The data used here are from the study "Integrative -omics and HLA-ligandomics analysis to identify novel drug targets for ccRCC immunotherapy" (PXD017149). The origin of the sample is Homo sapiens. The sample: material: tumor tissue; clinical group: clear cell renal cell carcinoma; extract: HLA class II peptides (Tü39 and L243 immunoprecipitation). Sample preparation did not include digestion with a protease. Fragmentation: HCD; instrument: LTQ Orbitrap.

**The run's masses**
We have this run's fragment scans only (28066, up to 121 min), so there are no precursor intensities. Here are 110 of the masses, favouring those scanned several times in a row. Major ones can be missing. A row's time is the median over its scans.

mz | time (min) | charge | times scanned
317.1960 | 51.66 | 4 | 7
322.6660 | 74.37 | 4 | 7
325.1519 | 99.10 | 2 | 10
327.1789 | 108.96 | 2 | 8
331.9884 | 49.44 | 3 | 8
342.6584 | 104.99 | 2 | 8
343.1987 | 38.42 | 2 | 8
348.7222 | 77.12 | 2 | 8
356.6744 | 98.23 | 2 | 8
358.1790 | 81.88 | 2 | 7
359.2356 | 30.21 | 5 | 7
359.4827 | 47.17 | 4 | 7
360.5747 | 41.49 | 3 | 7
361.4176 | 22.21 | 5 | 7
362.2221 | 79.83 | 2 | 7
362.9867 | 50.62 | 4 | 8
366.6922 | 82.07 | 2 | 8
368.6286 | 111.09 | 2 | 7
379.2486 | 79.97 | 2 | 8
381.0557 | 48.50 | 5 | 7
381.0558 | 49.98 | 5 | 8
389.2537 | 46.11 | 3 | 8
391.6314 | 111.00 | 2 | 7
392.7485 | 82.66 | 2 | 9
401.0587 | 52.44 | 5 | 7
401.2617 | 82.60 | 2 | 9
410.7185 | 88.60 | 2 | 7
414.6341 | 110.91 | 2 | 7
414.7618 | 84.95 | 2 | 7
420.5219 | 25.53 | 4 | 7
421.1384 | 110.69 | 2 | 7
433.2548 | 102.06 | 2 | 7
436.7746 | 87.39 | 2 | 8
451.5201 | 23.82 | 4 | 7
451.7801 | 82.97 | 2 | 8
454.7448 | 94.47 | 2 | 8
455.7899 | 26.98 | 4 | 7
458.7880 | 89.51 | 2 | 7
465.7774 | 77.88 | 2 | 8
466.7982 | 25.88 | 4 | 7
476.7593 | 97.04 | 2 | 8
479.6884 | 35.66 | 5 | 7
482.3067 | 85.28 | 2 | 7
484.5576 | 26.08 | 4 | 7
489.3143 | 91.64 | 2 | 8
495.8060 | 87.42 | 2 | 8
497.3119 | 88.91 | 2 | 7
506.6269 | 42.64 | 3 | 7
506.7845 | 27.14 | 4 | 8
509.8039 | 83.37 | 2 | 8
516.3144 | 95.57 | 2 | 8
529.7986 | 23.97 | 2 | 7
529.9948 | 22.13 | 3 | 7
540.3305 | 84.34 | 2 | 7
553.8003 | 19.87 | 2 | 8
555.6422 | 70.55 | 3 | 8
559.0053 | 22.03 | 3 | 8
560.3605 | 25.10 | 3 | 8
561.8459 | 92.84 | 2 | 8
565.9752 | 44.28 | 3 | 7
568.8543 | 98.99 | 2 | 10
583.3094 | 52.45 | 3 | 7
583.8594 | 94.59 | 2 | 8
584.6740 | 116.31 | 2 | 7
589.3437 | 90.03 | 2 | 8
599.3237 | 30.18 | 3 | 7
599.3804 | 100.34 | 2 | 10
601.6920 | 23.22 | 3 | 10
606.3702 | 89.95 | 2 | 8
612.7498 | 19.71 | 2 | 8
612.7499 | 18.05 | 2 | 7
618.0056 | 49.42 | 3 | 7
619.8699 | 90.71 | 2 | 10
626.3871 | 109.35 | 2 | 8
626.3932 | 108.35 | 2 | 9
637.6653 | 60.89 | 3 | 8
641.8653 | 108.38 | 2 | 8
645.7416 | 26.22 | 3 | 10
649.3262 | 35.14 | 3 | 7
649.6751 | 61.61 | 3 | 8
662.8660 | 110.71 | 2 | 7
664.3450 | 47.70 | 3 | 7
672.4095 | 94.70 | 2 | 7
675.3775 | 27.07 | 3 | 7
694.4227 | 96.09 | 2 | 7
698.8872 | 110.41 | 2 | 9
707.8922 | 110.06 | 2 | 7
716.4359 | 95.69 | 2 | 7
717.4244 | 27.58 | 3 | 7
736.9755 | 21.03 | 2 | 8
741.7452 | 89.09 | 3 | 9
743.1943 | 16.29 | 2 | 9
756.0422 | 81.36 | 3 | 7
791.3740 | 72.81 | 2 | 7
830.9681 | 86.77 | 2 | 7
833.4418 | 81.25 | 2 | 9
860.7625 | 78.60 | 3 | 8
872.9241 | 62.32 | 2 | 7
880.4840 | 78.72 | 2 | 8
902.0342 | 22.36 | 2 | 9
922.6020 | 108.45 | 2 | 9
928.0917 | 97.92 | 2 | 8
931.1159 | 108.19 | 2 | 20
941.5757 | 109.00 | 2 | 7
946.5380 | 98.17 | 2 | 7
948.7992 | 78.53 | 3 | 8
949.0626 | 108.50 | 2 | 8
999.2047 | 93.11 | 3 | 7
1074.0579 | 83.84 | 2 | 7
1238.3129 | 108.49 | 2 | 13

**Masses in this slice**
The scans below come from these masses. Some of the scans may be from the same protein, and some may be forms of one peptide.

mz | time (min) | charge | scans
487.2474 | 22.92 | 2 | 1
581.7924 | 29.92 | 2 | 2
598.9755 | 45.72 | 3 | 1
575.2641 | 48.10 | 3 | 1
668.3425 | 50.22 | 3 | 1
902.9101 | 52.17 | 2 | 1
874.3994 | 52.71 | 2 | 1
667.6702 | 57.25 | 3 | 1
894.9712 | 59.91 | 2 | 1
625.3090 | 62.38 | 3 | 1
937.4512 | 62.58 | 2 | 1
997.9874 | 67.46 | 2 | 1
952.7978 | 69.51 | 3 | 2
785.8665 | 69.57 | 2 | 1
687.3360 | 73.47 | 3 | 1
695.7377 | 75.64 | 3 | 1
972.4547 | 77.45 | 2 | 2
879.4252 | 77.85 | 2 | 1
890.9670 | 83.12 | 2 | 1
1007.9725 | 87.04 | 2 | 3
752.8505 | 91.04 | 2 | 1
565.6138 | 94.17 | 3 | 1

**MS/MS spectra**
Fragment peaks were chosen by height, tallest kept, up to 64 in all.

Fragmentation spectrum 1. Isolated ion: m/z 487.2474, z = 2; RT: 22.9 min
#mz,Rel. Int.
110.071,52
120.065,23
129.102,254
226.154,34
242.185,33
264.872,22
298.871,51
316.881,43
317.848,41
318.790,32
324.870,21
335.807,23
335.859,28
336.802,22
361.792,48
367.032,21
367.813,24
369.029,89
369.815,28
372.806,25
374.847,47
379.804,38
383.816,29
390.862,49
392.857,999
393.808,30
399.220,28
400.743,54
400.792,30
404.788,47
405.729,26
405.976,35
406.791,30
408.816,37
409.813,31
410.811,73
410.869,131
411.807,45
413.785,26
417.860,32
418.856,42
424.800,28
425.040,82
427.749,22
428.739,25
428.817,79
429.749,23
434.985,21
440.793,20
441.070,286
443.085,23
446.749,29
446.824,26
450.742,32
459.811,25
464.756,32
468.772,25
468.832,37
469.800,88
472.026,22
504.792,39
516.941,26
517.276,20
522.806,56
Suggested sequence: no peptide assigned

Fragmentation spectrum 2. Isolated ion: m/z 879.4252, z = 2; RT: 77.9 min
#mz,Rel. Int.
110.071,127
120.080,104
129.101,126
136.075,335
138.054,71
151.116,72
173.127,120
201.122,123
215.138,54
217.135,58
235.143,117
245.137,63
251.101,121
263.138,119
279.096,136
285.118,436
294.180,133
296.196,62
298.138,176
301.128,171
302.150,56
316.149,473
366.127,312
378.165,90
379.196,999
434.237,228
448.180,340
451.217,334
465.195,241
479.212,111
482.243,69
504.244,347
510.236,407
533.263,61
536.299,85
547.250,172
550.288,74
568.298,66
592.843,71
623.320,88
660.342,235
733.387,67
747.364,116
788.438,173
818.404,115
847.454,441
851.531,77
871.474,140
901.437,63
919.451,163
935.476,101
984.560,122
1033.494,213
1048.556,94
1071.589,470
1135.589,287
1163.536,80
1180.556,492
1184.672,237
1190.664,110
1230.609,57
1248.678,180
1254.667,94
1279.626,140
Suggested sequence: ISDYVFNTASLVYHE, probability 99%
Identified fragments:
1180.556 → y10
316.149 → b3
285.118 → y2
448.180 → y3
136.075 → imm Y
451.217 → y8-H2O^2
366.127 → internal SDY
465.195 → internal SDYV
660.342 → y5
1033.494 → y9
298.138 → b3-H2O
547.250 → y4
919.451 → y8
1279.626 → y11
110.071 → imm H
201.122 → b2
173.127 → a2
747.364 → y6
818.404 → y7
479.212 → b4
120.080 → imm F
378.165 → internal DYV
1163.536 → y10-NH3
901.437 → y8-H2O

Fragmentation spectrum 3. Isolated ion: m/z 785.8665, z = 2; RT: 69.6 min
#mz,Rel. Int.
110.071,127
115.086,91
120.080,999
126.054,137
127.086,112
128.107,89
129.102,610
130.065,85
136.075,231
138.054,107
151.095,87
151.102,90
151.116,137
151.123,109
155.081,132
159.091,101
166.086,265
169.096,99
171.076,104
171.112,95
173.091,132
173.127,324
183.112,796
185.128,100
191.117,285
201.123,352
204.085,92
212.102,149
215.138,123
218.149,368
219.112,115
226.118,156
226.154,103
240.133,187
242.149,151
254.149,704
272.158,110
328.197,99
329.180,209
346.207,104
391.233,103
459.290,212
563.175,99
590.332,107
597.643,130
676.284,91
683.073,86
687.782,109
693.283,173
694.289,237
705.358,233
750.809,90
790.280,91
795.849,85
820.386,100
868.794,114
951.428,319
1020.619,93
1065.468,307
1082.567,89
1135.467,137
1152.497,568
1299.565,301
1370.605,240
Suggested sequence: VTAFSNMDDMLQKA, probability 99%
Identified fragments:
120.080 → imm F
183.112 → b2-H2O
254.149 → b3-H2O
1152.497 → y10
218.149 → y2
201.123 → b2
173.127 → a2
951.428 → y8
1065.468 → y9
1299.565 → y11
191.117 → internal AF-CO
1370.605 → y12
705.358 → y6
459.290 → y4
329.180 → y3-NH3
242.149 → internal LQ
1135.467 → y10-NH3
155.081 → internal TA-H2O
173.091 → internal TA
219.112 → internal AF
272.158 → b3
590.332 → y5
346.207 → y3
820.386 → y7
328.197 → y3-H2O

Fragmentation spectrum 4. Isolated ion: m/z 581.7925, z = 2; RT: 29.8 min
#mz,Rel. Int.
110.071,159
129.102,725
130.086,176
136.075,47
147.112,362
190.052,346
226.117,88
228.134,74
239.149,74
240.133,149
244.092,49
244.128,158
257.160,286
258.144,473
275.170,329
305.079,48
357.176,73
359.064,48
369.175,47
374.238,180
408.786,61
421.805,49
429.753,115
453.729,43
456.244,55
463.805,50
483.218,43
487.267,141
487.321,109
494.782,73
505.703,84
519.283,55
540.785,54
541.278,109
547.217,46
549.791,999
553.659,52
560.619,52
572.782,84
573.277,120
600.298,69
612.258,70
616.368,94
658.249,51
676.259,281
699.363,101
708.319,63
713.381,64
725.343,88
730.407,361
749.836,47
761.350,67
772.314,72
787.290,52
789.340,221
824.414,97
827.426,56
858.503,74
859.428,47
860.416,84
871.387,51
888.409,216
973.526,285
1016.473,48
Suggested sequence: [+42.0106]-M[+15.9949]DKNELVQK, probability 99%
Identified fragments:
549.791 → p-CH4SO^2
129.102 → y1-H2O
258.144 → y2-NH3
147.112 → y1
730.407 → y6
190.052 → b1
275.170 → y2
257.160 → y2-H2O
973.526 → y8
676.259 → b5
789.340 → b6
888.409 → b7
374.238 → y3
130.086 → y1-NH3
244.128 → internal DK
487.267 → y8^2
573.277 → p-NH3^2
429.753 → y7^2
487.321 → y4
824.414 → b7-CH4SO
616.368 → y5
725.343 → b6-CH4SO
572.782 → p-H2O^2
860.416 → a7
858.503 → y7
228.134 → internal VQ
357.176 → internal NEL
772.314 → b6-NH3
612.258 → b5-CH4SO
761.350 → a6
713.381 → y6-NH3
456.244 → internal NELV
658.249 → b5-H2O
871.387 → b7-NH3
244.092 → internal NE
305.079 → b2
1016.473 → b8
369.175 → b3-CH4SO
547.217 → b4
483.218 → b4-CH4SO

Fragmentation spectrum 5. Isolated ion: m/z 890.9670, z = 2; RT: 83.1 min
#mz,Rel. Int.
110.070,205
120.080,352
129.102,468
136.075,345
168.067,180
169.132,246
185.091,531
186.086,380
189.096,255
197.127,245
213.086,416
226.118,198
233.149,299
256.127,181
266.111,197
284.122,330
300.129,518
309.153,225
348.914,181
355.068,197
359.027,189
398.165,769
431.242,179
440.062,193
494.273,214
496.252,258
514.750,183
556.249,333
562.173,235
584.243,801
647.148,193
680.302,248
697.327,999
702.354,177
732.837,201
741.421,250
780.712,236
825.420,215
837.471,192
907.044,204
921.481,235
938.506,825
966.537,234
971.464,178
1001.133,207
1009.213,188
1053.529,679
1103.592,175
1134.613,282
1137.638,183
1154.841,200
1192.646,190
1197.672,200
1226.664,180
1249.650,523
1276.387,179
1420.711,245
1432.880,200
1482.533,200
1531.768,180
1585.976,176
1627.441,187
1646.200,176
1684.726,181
Suggested sequence: DPANWLKIDPVNGQIT, probability 99%
Identified fragments:
697.327 → b6
938.506 → b8
584.243 → b5
398.165 → b4
1053.529 → b9
185.091 → a2
1249.650 → b11
300.129 → internal NGQ
213.086 → b2
186.086 → internal AN
556.249 → a5
284.122 → b3
233.149 → y2
496.252 → internal PVNGQ
680.302 → b6-NH3
169.132 → internal PV-CO
1420.711 → b13
197.127 → internal PV
921.481 → b8-NH3
825.420 → b7
1197.672 → y11
266.111 → b3-H2O
256.127 → a3
702.354 → b13-NH3^2

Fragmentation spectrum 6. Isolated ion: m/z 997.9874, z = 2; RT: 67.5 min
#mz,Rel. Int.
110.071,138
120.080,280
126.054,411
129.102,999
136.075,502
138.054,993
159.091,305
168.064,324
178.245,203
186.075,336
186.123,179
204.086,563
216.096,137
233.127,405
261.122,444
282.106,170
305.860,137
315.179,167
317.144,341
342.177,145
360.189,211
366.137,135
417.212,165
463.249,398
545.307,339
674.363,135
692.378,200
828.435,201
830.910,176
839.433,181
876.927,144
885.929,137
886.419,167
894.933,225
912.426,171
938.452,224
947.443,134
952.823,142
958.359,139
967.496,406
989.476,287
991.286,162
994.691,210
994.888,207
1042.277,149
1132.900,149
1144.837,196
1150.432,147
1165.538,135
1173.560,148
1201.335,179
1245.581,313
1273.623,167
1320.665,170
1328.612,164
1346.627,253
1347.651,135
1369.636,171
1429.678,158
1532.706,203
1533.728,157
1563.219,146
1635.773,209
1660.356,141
Suggested sequence: YPVGKFFQYDTWKQST, probability 99%
Identified fragments:
136.075 → imm Y
261.122 → b2
967.496 → b8
233.127 → a2
463.249 → y4
317.144 → y3-H2O
545.307 → b5
1245.581 → b10
159.091 → imm W
989.476 → p-NH3^2
120.080 → imm F
1346.627 → b11
894.933 → b14^2
938.452 → b15^2
360.189 → b3
1635.773 → y13
1532.706 → b12
692.378 → b6
839.433 → b7
186.123 → internal GK
830.910 → b13^2
315.179 → internal WK
886.419 → b14-NH3^2
417.212 → b4
1328.612 → b11-H2O
342.177 → b3-H2O
216.096 → internal QS
885.929 → b14-H2O^2
674.363 → b6-H2O

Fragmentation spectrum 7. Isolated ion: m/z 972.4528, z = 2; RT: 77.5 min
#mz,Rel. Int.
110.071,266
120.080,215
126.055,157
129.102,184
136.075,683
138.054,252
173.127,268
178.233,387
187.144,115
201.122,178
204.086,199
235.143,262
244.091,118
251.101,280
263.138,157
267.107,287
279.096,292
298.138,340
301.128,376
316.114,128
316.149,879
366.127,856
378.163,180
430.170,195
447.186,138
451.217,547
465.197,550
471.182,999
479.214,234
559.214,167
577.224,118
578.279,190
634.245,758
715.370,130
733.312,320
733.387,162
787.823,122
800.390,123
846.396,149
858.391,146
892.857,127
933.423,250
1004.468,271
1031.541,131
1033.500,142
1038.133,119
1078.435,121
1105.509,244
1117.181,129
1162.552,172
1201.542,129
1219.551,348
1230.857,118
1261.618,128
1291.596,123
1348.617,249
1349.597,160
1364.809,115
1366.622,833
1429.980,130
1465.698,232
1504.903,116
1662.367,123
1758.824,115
Against scan 2, the neutral mass is about 186.06 Da heavier. Shared peaks include scan 2's b2, b3 and b4. Shifted by that mass: that scan's y2 to 471.182 (y4 here), y3 to 634.245 (y5 here), y4 to 733.312 (y6 here), y5 to 846.396 (y7 here), y6 to 933.423 (y8 here).
Suggested sequence: ISDYVFNTASLVYHEEG, probability 99%
Identified fragments:
471.182 → y4
316.149 → b3
366.127 → internal SDY
1366.622 → y12
634.245 → y5
136.075 → imm Y
465.197 → internal SDYV
451.217 → a4
301.128 → internal YH
1219.551 → y11
298.138 → b3-H2O
733.312 → y6
279.096 → internal DY
267.107 → internal HE
251.101 → internal DY-CO
1004.468 → y9
173.127 → a2
110.071 → imm H
235.143 → internal YV-CO
933.423 → y8
1348.617 → y12-H2O
1105.509 → y10
479.214 → b4
1465.698 → y13
120.080 → imm F
430.170 → internal YHE
578.279 → b5
378.163 → internal DYV
201.122 → b2
559.214 → internal YHEE
1349.597 → y12-NH3
263.138 → internal YV
846.396 → y7
1201.542 → y11-H2O
316.114 → y3-H2O

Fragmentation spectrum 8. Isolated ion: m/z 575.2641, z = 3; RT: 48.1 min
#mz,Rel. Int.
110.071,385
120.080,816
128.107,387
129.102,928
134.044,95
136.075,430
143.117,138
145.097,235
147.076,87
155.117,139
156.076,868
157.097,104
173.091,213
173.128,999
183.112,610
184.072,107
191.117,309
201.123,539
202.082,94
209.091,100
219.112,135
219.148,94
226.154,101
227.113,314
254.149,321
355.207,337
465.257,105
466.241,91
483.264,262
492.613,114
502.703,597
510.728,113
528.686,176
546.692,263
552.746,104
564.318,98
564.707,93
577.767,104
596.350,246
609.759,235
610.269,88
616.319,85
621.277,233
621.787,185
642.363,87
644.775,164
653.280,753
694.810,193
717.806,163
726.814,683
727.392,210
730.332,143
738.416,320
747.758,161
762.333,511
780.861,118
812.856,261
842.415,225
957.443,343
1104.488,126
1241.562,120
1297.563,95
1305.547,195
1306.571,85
Compared with scan 3, this peptide measures about 153.05 Da heavier. The peaks in common include that scan's b2. Shifted by that mass: that scan's y8 to 1104.488 (y9 here), y10 to 1305.547 (y11 here).
Suggested sequence: VTAFSNM[+15.9949]DDMLQKAH, probability 99%
Identified fragments:
173.128 → a2
156.076 → y1
120.080 → imm F
653.280 → y11^2
726.814 → y12^2
183.112 → b2-H2O
201.123 → b2
762.333 → y13^2
110.071 → imm H
957.443 → y8
355.207 → y3
254.149 → b3-H2O
227.113 → y2
191.117 → internal AF-CO
483.264 → y4
812.856 → y14^2
596.350 → y5
145.097 → internal TA-CO
609.759 → y10^2
621.277 → y11-CH4SO^2
842.415 → y7
173.091 → internal TA
727.392 → y6
1305.547 → y11
694.810 → y12-CH4SO^2
717.806 → y12-H2O^2
730.332 → y13-CH4SO^2
219.112 → internal AF
1104.488 → y9
1241.562 → y11-CH4SO
780.861 → y14-CH4SO^2
184.072 → internal SN-H2O
465.257 → y4-H2O
552.746 → y9^2
577.767 → y10-CH4SO^2
202.082 → internal SN
466.241 → y4-NH3

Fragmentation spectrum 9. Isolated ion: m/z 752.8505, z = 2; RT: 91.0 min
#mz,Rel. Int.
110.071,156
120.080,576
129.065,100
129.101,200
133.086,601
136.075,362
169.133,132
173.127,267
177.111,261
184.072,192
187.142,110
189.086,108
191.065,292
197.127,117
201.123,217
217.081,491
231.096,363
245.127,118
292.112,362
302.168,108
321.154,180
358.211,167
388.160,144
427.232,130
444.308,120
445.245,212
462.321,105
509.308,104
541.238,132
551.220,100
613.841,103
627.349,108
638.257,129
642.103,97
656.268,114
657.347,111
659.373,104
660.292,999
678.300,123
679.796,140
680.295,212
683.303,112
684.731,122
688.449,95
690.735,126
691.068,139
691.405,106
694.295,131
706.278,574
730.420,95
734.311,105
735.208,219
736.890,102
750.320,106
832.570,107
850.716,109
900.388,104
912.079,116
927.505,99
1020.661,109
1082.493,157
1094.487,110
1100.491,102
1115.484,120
Suggested sequence: SGGFGYSPFLSITDG, probability 90%
Identified fragments:
120.080 → imm F
292.112 → y3
136.075 → imm Y
191.065 → y2
445.245 → internal SPFL
184.072 → b3-H2O
358.211 → internal PFL
1082.493 → b11-H2O
388.160 → b5-H2O
638.257 → b7-H2O
656.268 → b7
302.168 → internal SIT
659.373 → internal PFLSIT
900.388 → b9
1100.491 → b11
551.220 → b6-H2O

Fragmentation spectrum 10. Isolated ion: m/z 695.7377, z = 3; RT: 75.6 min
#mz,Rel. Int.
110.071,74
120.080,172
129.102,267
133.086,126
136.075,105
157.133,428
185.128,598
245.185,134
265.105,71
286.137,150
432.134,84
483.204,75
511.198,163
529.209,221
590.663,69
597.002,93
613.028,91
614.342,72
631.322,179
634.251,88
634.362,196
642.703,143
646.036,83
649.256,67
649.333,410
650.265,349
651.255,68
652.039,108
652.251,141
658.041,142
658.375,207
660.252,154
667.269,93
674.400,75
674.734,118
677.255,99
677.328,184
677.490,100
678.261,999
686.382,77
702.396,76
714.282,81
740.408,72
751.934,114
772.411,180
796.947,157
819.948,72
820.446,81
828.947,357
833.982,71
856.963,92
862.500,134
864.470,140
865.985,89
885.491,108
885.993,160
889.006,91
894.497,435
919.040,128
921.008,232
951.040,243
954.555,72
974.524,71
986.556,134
Suggested sequence: IAIGDLVKSTLGPKGM[+15.9949]DKIL, probability 99%
Identified fragments:
185.128 → b2
894.497 → y17^2
157.133 → a2
951.040 → y18^2
921.008 → b18^2
658.375 → y19^3 M+1
634.362 → y18^3
885.993 → y17-H2O^2 M+1
286.137 → internal IGD
658.041 → y19^3
862.500 → y17-CH4SO^2
986.556 → y19^2
245.185 → y2
919.040 → y18-CH4SO^2
674.734 → p-CH4SO^3 M+1
751.934 → y14^2
885.491 → y17-H2O^2
856.963 → b17^2
865.985 → y16^2
702.396 → y13^2
674.400 → p-CH4SO^3
954.555 → y19-CH4SO^2
833.982 → y16-CH4SO^2
974.524 → y9

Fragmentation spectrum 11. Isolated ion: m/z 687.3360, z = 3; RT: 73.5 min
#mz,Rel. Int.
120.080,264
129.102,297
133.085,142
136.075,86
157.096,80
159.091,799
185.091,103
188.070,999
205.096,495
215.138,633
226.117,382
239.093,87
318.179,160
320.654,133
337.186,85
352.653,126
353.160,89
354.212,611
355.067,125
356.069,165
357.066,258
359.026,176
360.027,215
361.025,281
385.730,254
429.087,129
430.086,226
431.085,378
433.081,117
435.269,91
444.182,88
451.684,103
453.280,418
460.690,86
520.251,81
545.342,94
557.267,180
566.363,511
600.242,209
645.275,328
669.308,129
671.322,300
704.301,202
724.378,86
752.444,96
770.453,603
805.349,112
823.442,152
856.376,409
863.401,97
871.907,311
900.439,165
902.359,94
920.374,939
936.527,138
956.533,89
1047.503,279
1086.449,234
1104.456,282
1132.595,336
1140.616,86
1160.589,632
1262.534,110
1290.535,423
Suggested sequence: DGRDIM[+15.9949]TDPSWPQKVIW, probability 99%
Identified fragments:
920.374 → b8
159.091 → imm W
354.212 → internal PQK
770.453 → y6
566.363 → internal PQKVI
205.096 → y1
1290.535 → b11
453.280 → internal PQKV
856.376 → b8-CH4SO
871.907 → b15^2
1104.456 → b10
385.730 → y6^2
1086.449 → b10-H2O
704.301 → b6
557.267 → b5
318.179 → y2
352.653 → b6^2
805.349 → b7
1262.534 → a11
451.684 → b8-H2O^2
863.401 → b15-NH3^2
902.359 → b8-H2O
545.342 → y4
956.533 → y7
444.182 → b4
724.378 → internal PSWPQK
1140.616 → y9
460.690 → b8^2

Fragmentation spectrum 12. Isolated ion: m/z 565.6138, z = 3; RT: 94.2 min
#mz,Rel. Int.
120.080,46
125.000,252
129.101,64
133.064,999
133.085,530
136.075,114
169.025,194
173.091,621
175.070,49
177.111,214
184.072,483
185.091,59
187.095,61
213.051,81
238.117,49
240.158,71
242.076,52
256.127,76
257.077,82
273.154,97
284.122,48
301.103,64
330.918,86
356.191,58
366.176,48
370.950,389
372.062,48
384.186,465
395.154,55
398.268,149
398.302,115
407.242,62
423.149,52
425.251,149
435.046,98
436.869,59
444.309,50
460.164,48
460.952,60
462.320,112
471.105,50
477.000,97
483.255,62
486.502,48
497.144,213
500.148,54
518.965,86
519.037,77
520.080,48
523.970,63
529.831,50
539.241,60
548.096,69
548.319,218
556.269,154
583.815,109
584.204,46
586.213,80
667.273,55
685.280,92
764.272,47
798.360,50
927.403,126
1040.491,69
Suggested sequence: DSGYYVLELVPSAQPG, probability 99%
Identified fragments:
173.091 → y2
556.269 → y6
927.403 → b8
136.075 → imm Y
685.280 → b6
586.213 → b5
1040.491 → b9
539.241 → y6-NH3
667.273 → b6-H2O
395.154 → a4
242.076 → b3-H2O
423.149 → b4
798.360 → b7
175.070 → a2
284.122 → y3-NH3

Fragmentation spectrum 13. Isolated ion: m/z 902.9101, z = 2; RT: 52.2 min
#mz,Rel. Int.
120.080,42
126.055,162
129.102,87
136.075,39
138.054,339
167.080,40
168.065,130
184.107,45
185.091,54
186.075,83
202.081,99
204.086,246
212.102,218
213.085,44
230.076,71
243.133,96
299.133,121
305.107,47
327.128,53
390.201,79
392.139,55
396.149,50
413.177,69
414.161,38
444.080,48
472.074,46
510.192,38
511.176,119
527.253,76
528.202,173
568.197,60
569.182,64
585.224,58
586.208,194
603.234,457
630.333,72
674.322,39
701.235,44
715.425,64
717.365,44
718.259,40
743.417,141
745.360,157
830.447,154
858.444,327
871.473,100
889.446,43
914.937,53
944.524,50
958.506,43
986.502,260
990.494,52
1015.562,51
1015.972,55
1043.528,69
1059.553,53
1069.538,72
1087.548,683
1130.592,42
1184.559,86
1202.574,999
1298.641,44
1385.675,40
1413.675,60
Suggested sequence: DPTGRFAIQTDPNSNDG, probability 99%
Identified fragments:
1202.574 → b11
1087.548 → b10
603.234 → y6
858.444 → b8
986.502 → b9
212.102 → internal PN
586.208 → y6-NH3
528.202 → internal PNSND
745.360 → b7
830.447 → a8
299.133 → internal PNS
202.081 → internal NS
1184.559 → b11-H2O
527.253 → b5
630.333 → internal PTGRFA
1069.538 → b10-H2O
230.076 → internal ND
413.177 → internal PNSN
1413.675 → b13
585.224 → y6-H2O
392.139 → y4
185.091 → a2
327.128 → internal DPN
1059.553 → a10
305.107 → y3
184.107 → internal PN-CO
717.365 → a7
701.235 → y7-NH3
213.085 → b2
958.506 → a9
120.080 → imm F
718.259 → y7
1385.675 → a13
674.322 → b6
414.161 → internal DPNS

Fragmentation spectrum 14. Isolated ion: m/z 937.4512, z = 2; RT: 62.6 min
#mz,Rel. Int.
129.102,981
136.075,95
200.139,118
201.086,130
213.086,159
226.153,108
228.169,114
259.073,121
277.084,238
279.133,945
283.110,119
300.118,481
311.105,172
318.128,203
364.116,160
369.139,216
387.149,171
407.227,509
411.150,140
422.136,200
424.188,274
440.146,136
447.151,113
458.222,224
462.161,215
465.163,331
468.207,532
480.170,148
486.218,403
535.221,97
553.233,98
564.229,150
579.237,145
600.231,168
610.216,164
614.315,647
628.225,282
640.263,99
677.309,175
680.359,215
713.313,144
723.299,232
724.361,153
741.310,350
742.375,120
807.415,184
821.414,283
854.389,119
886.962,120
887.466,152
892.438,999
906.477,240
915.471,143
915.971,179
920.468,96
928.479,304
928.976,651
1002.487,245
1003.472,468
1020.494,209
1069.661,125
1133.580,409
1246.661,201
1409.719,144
Suggested sequence: TSEM[+15.9949]YLIQPDSSVKPY, probability 99%
Identified fragments:
892.438 → y8
279.133 → y2
614.315 → internal PDSSVK
407.227 → y3
300.118 → b3-H2O
1003.472 → y9-NH3
1133.580 → y10
486.218 → internal PDSSV
741.310 → b6
465.163 → b4
628.225 → b5
424.188 → internal M[+15.9949]YL
1002.487 → y9-H2O
277.084 → internal EM[+15.9949]
723.299 → b6-H2O
680.359 → y6
1020.494 → y9
318.128 → b3
1246.661 → y11
422.136 → internal EM[+15.9949]Y-H2O
677.309 → b6-CH4SO
311.105 → internal M[+15.9949]Y
387.149 → internal PDSS
600.231 → a5
610.216 → b5-H2O
364.116 → internal SEM[+15.9949]
213.086 → internal PD
564.229 → b5-CH4SO
713.313 → a6
1409.719 → y12
440.146 → internal EM[+15.9949]Y
259.073 → internal EM[+15.9949]-H2O
854.389 → b7
283.110 → internal M[+15.9949]Y-CO
228.169 → internal VK
447.151 → b4-H2O
226.153 → internal KP
553.233 → internal EM[+15.9949]YL
136.075 → imm Y

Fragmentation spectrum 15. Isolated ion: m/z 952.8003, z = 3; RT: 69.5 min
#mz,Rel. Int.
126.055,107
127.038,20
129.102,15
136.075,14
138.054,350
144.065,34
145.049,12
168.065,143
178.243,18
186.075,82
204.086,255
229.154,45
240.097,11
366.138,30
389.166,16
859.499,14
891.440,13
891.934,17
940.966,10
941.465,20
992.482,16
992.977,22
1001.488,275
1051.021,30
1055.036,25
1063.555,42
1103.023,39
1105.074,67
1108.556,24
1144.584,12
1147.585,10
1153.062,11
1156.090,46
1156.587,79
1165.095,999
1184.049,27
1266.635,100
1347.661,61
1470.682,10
Suggested sequence: none found

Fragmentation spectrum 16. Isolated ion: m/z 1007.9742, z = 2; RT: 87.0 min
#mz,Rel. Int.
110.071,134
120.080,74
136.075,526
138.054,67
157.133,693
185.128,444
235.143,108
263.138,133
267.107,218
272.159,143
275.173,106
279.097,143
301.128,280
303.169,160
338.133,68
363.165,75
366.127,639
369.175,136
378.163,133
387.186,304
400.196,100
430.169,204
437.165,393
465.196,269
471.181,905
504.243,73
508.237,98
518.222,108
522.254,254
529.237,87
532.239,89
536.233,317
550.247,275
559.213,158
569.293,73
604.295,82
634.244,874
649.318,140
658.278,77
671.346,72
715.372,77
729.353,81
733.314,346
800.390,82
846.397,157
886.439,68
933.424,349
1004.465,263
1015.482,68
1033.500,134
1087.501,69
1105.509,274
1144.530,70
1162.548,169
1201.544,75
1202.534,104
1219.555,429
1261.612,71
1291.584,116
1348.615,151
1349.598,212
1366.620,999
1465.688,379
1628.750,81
Compared with scan 7, this peptide measures about 71.04 Da heavier. The peaks in common include scan 7's y6, y7, y8, y9, y10, y11, y12 and y13. Moved by the same mass: that scan's b2 to 272.159 (b3 here), b3 to 387.186 (b4 here), b4 to 550.247 (b5 here), b5 to 649.318 (b6 here).
Suggested sequence: AISDYVFNTASLVYHEEG, probability 99%
Identified fragments:
1366.620 → y12
471.181 → y4
634.244 → y5
157.133 → a2
366.127 → internal SDY
136.075 → imm Y
185.128 → b2
1219.555 → y11
1465.688 → y13
933.424 → y8
733.314 → y6
387.186 → b4
301.128 → internal YH
550.247 → b5
1105.509 → y10
465.196 → internal SDYV
1004.465 → y9
522.254 → a5
267.107 → internal HE
1349.598 → y12-NH3
430.169 → internal YHE
559.213 → internal YHEE
846.397 → y7
1348.615 → y12-H2O
279.097 → internal DY
272.159 → b3
649.318 → b6
369.175 → b4-H2O
110.071 → imm H
263.138 → internal YV
378.163 → internal DYV
235.143 → internal YV-CO
1202.534 → y11-NH3
400.196 → internal VYH
532.239 → b5-H2O
529.237 → internal VYHE
1628.750 → y14
1201.544 → y11-H2O
363.165 → internal FNT
120.080 → imm F
1087.501 → y10-H2O

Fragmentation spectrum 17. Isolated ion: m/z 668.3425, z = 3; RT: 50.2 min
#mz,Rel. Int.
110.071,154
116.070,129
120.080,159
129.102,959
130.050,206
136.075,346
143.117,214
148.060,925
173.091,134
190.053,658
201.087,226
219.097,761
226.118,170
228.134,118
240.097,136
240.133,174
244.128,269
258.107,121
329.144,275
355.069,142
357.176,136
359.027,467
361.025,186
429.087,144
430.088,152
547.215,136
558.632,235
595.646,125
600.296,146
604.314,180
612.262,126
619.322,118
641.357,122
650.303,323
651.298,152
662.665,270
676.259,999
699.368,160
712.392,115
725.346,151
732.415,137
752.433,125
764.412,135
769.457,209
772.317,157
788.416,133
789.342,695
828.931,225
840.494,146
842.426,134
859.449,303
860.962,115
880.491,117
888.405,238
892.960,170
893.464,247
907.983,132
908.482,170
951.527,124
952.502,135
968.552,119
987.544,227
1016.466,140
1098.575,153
Against scan 4, the neutral mass is about 840.44 Da heavier. The peaks in common include that scan's b1, b4, b5, b6, b7 and b8. Moved by the same mass: scan 4's y1 to 987.544 (y9 here).
Suggested sequence: [+42.0106]-M[+15.9949]DKNELVQKAKLAEQAE, probability 99%
Identified fragments:
676.259 → b5
148.060 → y1
219.097 → y2
789.342 → b6
190.053 → b1
859.449 → y8
329.144 → y3-H2O
662.665 → p-NH3^3
244.128 → internal DK
893.464 → b15^2 M+1
888.405 → b7
987.544 → y9
201.087 → y2-H2O
828.931 → b14^2
130.050 → y1-H2O
892.960 → b15^2
772.317 → b6-NH3
1098.575 → y10-NH3
725.346 → b6-CH4SO
1016.466 → b8
547.215 → b4
357.176 → internal NEL
240.097 → internal EQ-H2O
764.412 → b13^2
842.426 → y8-NH3
788.416 → y7
612.262 → b5-CH4SO
258.107 → internal EQ
228.134 → internal VQ

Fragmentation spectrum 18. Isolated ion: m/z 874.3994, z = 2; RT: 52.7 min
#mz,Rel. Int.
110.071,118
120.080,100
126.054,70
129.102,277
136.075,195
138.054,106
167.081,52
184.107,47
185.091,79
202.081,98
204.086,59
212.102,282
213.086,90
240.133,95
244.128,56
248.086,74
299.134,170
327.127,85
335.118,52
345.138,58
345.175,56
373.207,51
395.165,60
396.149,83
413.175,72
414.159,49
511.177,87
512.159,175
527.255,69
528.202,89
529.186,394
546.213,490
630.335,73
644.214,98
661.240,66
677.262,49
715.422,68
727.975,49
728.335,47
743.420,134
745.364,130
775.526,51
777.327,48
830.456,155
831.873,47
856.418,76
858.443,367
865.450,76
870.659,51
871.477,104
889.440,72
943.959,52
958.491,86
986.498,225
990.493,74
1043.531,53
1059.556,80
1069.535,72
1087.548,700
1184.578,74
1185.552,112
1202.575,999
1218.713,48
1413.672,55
Relative to scan 13, this peptide measures about 57.02 Da lighter. The peaks in common include scan 13's b2, b5, b7, b8, b9, b10, b11 and b13. Moved by the same mass: scan 13's y3 to 248.086 (y2 here), y4 to 335.118 (y3 here), y6 to 546.213 (y5 here), y7 to 661.240 (y6 here).
Suggested sequence: DPTGRFAIQTDPNSND, probability 99%
Identified fragments:
1202.575 → b11
1087.548 → b10
546.213 → y5
529.186 → y5-NH3
858.443 → b8
212.102 → internal PN
986.498 → b9
299.134 → internal PNS
745.364 → b7
1185.552 → b11-NH3
120.080 → imm F
202.081 → internal NS
644.214 → y6-NH3
213.086 → b2
528.202 → y5-H2O
327.127 → internal DPN
1059.556 → a10
185.091 → a2
248.086 → y2
630.335 → internal PTGRFA
413.175 → internal PNSN
1069.535 → b10-H2O
527.255 → b5
661.240 → y6
345.138 → internal QTD
1413.672 → b13
335.118 → y3
414.159 → internal DPNS
184.107 → internal PN-CO
728.335 → b7-NH3

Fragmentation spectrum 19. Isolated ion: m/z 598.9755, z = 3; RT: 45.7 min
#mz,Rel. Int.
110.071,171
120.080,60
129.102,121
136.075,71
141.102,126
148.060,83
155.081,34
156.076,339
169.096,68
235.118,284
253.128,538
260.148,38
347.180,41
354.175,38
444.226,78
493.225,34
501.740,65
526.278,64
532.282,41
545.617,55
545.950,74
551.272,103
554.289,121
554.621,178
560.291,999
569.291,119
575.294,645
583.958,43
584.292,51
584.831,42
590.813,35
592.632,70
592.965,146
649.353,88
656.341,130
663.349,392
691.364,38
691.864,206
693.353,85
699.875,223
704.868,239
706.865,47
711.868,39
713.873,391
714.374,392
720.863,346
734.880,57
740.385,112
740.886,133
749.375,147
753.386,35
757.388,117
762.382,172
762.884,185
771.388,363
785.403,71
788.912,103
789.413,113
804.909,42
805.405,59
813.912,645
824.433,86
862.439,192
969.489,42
Suggested sequence: APGTFRVEFSERAAKE, probability 90%
Identified fragments:
575.294 → y15^3
813.912 → y14^2
862.439 → y15^2
592.965 → p-H2O^3
141.102 → a2
824.433 → b15^2
148.060 → y1
785.403 → y13^2
169.096 → b2
120.080 → imm F
805.405 → y14-NH3^2
734.880 → y12^2
804.909 → y14-H2O^2

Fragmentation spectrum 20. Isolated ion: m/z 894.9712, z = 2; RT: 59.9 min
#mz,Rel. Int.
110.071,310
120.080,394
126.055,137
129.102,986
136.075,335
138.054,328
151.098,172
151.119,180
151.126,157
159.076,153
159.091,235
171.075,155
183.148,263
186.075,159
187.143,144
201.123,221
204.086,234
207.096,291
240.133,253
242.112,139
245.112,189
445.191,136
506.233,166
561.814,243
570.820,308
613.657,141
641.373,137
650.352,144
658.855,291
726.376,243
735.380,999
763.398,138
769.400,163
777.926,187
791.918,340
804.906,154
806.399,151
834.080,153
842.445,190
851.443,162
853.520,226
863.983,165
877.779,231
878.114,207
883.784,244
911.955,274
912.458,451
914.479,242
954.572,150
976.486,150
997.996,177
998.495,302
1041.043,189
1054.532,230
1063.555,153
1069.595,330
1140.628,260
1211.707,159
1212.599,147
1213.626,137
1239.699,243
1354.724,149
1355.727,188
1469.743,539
Suggested sequence: EKQVRVLTDAVDDITS, probability 98%
Identified fragments:
735.380 → b13^2
1469.743 → b13
791.918 → b14^2
1069.595 → b9
570.820 → b10^2
207.096 → y2
1140.628 → b10
240.133 → b2-H2O
726.376 → b13-H2O^2
1239.699 → b11
561.814 → b10-H2O^2
853.520 → b7
842.445 → b15^2
1355.727 → b12 M+1
1211.707 → a11
954.572 → b8
1354.724 → b12
641.373 → b5
445.191 → internal DDIT

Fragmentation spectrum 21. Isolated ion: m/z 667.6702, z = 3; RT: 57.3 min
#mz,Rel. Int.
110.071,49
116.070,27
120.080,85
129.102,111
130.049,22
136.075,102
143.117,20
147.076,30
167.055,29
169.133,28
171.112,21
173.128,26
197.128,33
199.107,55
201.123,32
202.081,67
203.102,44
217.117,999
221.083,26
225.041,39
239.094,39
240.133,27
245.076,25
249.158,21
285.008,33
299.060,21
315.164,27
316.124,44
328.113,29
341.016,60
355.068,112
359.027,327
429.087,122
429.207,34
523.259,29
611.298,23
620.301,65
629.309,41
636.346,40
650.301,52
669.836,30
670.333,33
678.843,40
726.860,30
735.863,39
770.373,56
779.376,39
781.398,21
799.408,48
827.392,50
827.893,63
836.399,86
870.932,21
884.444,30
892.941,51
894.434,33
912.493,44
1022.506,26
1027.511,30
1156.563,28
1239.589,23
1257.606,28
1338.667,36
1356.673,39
Suggested sequence: EKHQLYIDETVNSNIPT, probability 99%
Identified fragments:
217.117 → y2
136.075 → imm Y
836.399 → b14^2
202.081 → internal NS
620.301 → b10-H2O^2
827.893 → b14-NH3^2
770.373 → b13-H2O^2
199.107 → y2-H2O
892.941 → b15^2
827.392 → b14-H2O^2
110.071 → imm H
799.408 → b6
912.493 → b7
316.124 → internal NSN
629.309 → b10^2
678.843 → b11^2
636.346 → b5
735.863 → b12^2
779.376 → b13^2
1356.673 → b11
1338.667 → b11-H2O
429.207 → internal NSNI
670.333 → b11-NH3^2
201.123 → internal TV
669.836 → b11-H2O^2
726.860 → b12-H2O^2
1027.511 → b8
523.259 → b4
1156.563 → b9
1257.606 → b10
240.133 → b2-H2O
315.164 → internal TVN
173.128 → internal TV-CO
245.076 → internal DE
1239.589 → b10-H2O
781.398 → b6-H2O

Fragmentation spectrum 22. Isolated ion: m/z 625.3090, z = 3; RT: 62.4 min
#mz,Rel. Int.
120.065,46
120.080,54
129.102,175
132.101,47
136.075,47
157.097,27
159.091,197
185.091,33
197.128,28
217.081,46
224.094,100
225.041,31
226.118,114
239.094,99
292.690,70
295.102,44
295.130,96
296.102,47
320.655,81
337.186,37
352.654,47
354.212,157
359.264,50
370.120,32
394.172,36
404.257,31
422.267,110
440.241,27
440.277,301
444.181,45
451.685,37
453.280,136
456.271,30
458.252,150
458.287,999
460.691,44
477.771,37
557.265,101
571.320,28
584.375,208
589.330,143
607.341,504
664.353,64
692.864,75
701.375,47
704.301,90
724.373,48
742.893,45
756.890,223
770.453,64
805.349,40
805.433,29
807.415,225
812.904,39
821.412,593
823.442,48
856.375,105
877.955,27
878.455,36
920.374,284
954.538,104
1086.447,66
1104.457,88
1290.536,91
Compared with scan 11, this peptide measures about 186.08 Da lighter. Recurring here: scan 11's b5, b6, b6^2, b7, b8, b8^2, b10 and b11. Moved by the same mass, divided by the ion's charge: scan 11's y2 to 132.101 (y1 here), y4 to 359.264 (y3 here), y6 to 584.375 (y5 here), y6^2 to 292.690 (y5^2 here), y7 to 770.453 (y6 here).
Suggested sequence: DGRDIM[+15.9949]TDPSWPQKVI, probability 99%
Identified fragments:
920.374 → b8
584.375 → y5
159.091 → imm W
354.212 → internal PQK
453.280 → internal PQKV
856.375 → b8-CH4SO
954.538 → y8
557.265 → b5
1290.536 → b11
704.301 → b6
1104.457 → b10
292.690 → y5^2
1086.447 → b10-H2O
770.453 → y6
359.264 → y3
724.373 → internal PSWPQK
352.654 → b6^2
132.101 → y1
444.181 → b4
460.691 → b8^2
805.349 → b7
451.685 → b8-H2O^2
477.771 → y8^2
394.172 → b7-H2O^2

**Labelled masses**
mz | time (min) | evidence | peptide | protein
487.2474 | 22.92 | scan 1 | unknown | -
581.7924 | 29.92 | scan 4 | [+42.0106]-M[+15.9949]DKNELVQK | YWHAZ
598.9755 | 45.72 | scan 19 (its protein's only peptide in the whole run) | APGTFRVEFSERAAKE | DTX3L (rests on one peptide)
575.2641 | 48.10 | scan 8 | VTAFSNM[+15.9949]DDMLQKAH | COL15A1
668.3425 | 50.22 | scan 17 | [+42.0106]-M[+15.9949]DKNELVQKAKLAEQAE | YWHAZ
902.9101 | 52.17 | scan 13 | DPTGRFAIQTDPNSNDG | CDH2
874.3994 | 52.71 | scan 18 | DPTGRFAIQTDPNSND | CDH2
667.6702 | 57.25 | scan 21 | EKHQLYIDETVNSNIPT | FGB
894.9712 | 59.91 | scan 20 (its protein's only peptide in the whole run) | EKQVRVLTDAVDDITS | CTNNA1 (rests on one peptide)
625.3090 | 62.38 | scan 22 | DGRDIM[+15.9949]TDPSWPQKVI | COL15A1
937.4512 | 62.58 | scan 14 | TSEM[+15.9949]YLIQPDSSVKPY | FGB
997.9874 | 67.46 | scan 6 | YPVGKFFQYDTWKQST | IGF2
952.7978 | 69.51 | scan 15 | unknown | -
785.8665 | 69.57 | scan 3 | VTAFSNMDDMLQKA | COL15A1
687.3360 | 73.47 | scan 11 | DGRDIM[+15.9949]TDPSWPQKVIW | COL15A1
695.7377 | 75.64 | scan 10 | IAIGDLVKSTLGPKGM[+15.9949]DKIL | CCT2
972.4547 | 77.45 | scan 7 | ISDYVFNTASLVYHEEG | LBP
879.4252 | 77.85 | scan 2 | ISDYVFNTASLVYHE | LBP
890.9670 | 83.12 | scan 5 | DPANWLKIDPVNGQIT | CDH2
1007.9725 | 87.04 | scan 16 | AISDYVFNTASLVYHEEG | LBP
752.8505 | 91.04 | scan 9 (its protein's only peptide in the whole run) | SGGFGYSPFLSITDG | MLF2 (rests on one peptide)
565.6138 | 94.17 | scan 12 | DSGYYVLELVPSAQPG | VWA1

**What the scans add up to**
- Scans 2, 7 and 16: 3 peptides of Lipopolysaccharide-binding protein (LBP, P18428). These scans cover residues 280-297 of its 481 residues.
- Scans 3, 8, 11 and 22: 4 peptides of Collagen alpha-1(XV) chain (COL15A1, P39059). These scans cover residues 1135-1149 and 1308-1324 of its 1388 residues.
- Scans 4 and 17: 2 peptides of 14-3-3 protein zeta/delta (YWHAZ, P63104). These scans cover residues 1-17 of its 245 residues.
- Scans 5, 13 and 18: 3 peptides of Cadherin-2 (CDH2, P19022). These scans cover residues 426-442 and 539-554 of its 906 residues.
- Scans 14 and 21: 2 peptides of Fibrinogen beta chain (FGB, P02675). These scans cover residues 177-193 and 251-266 of its 491 residues.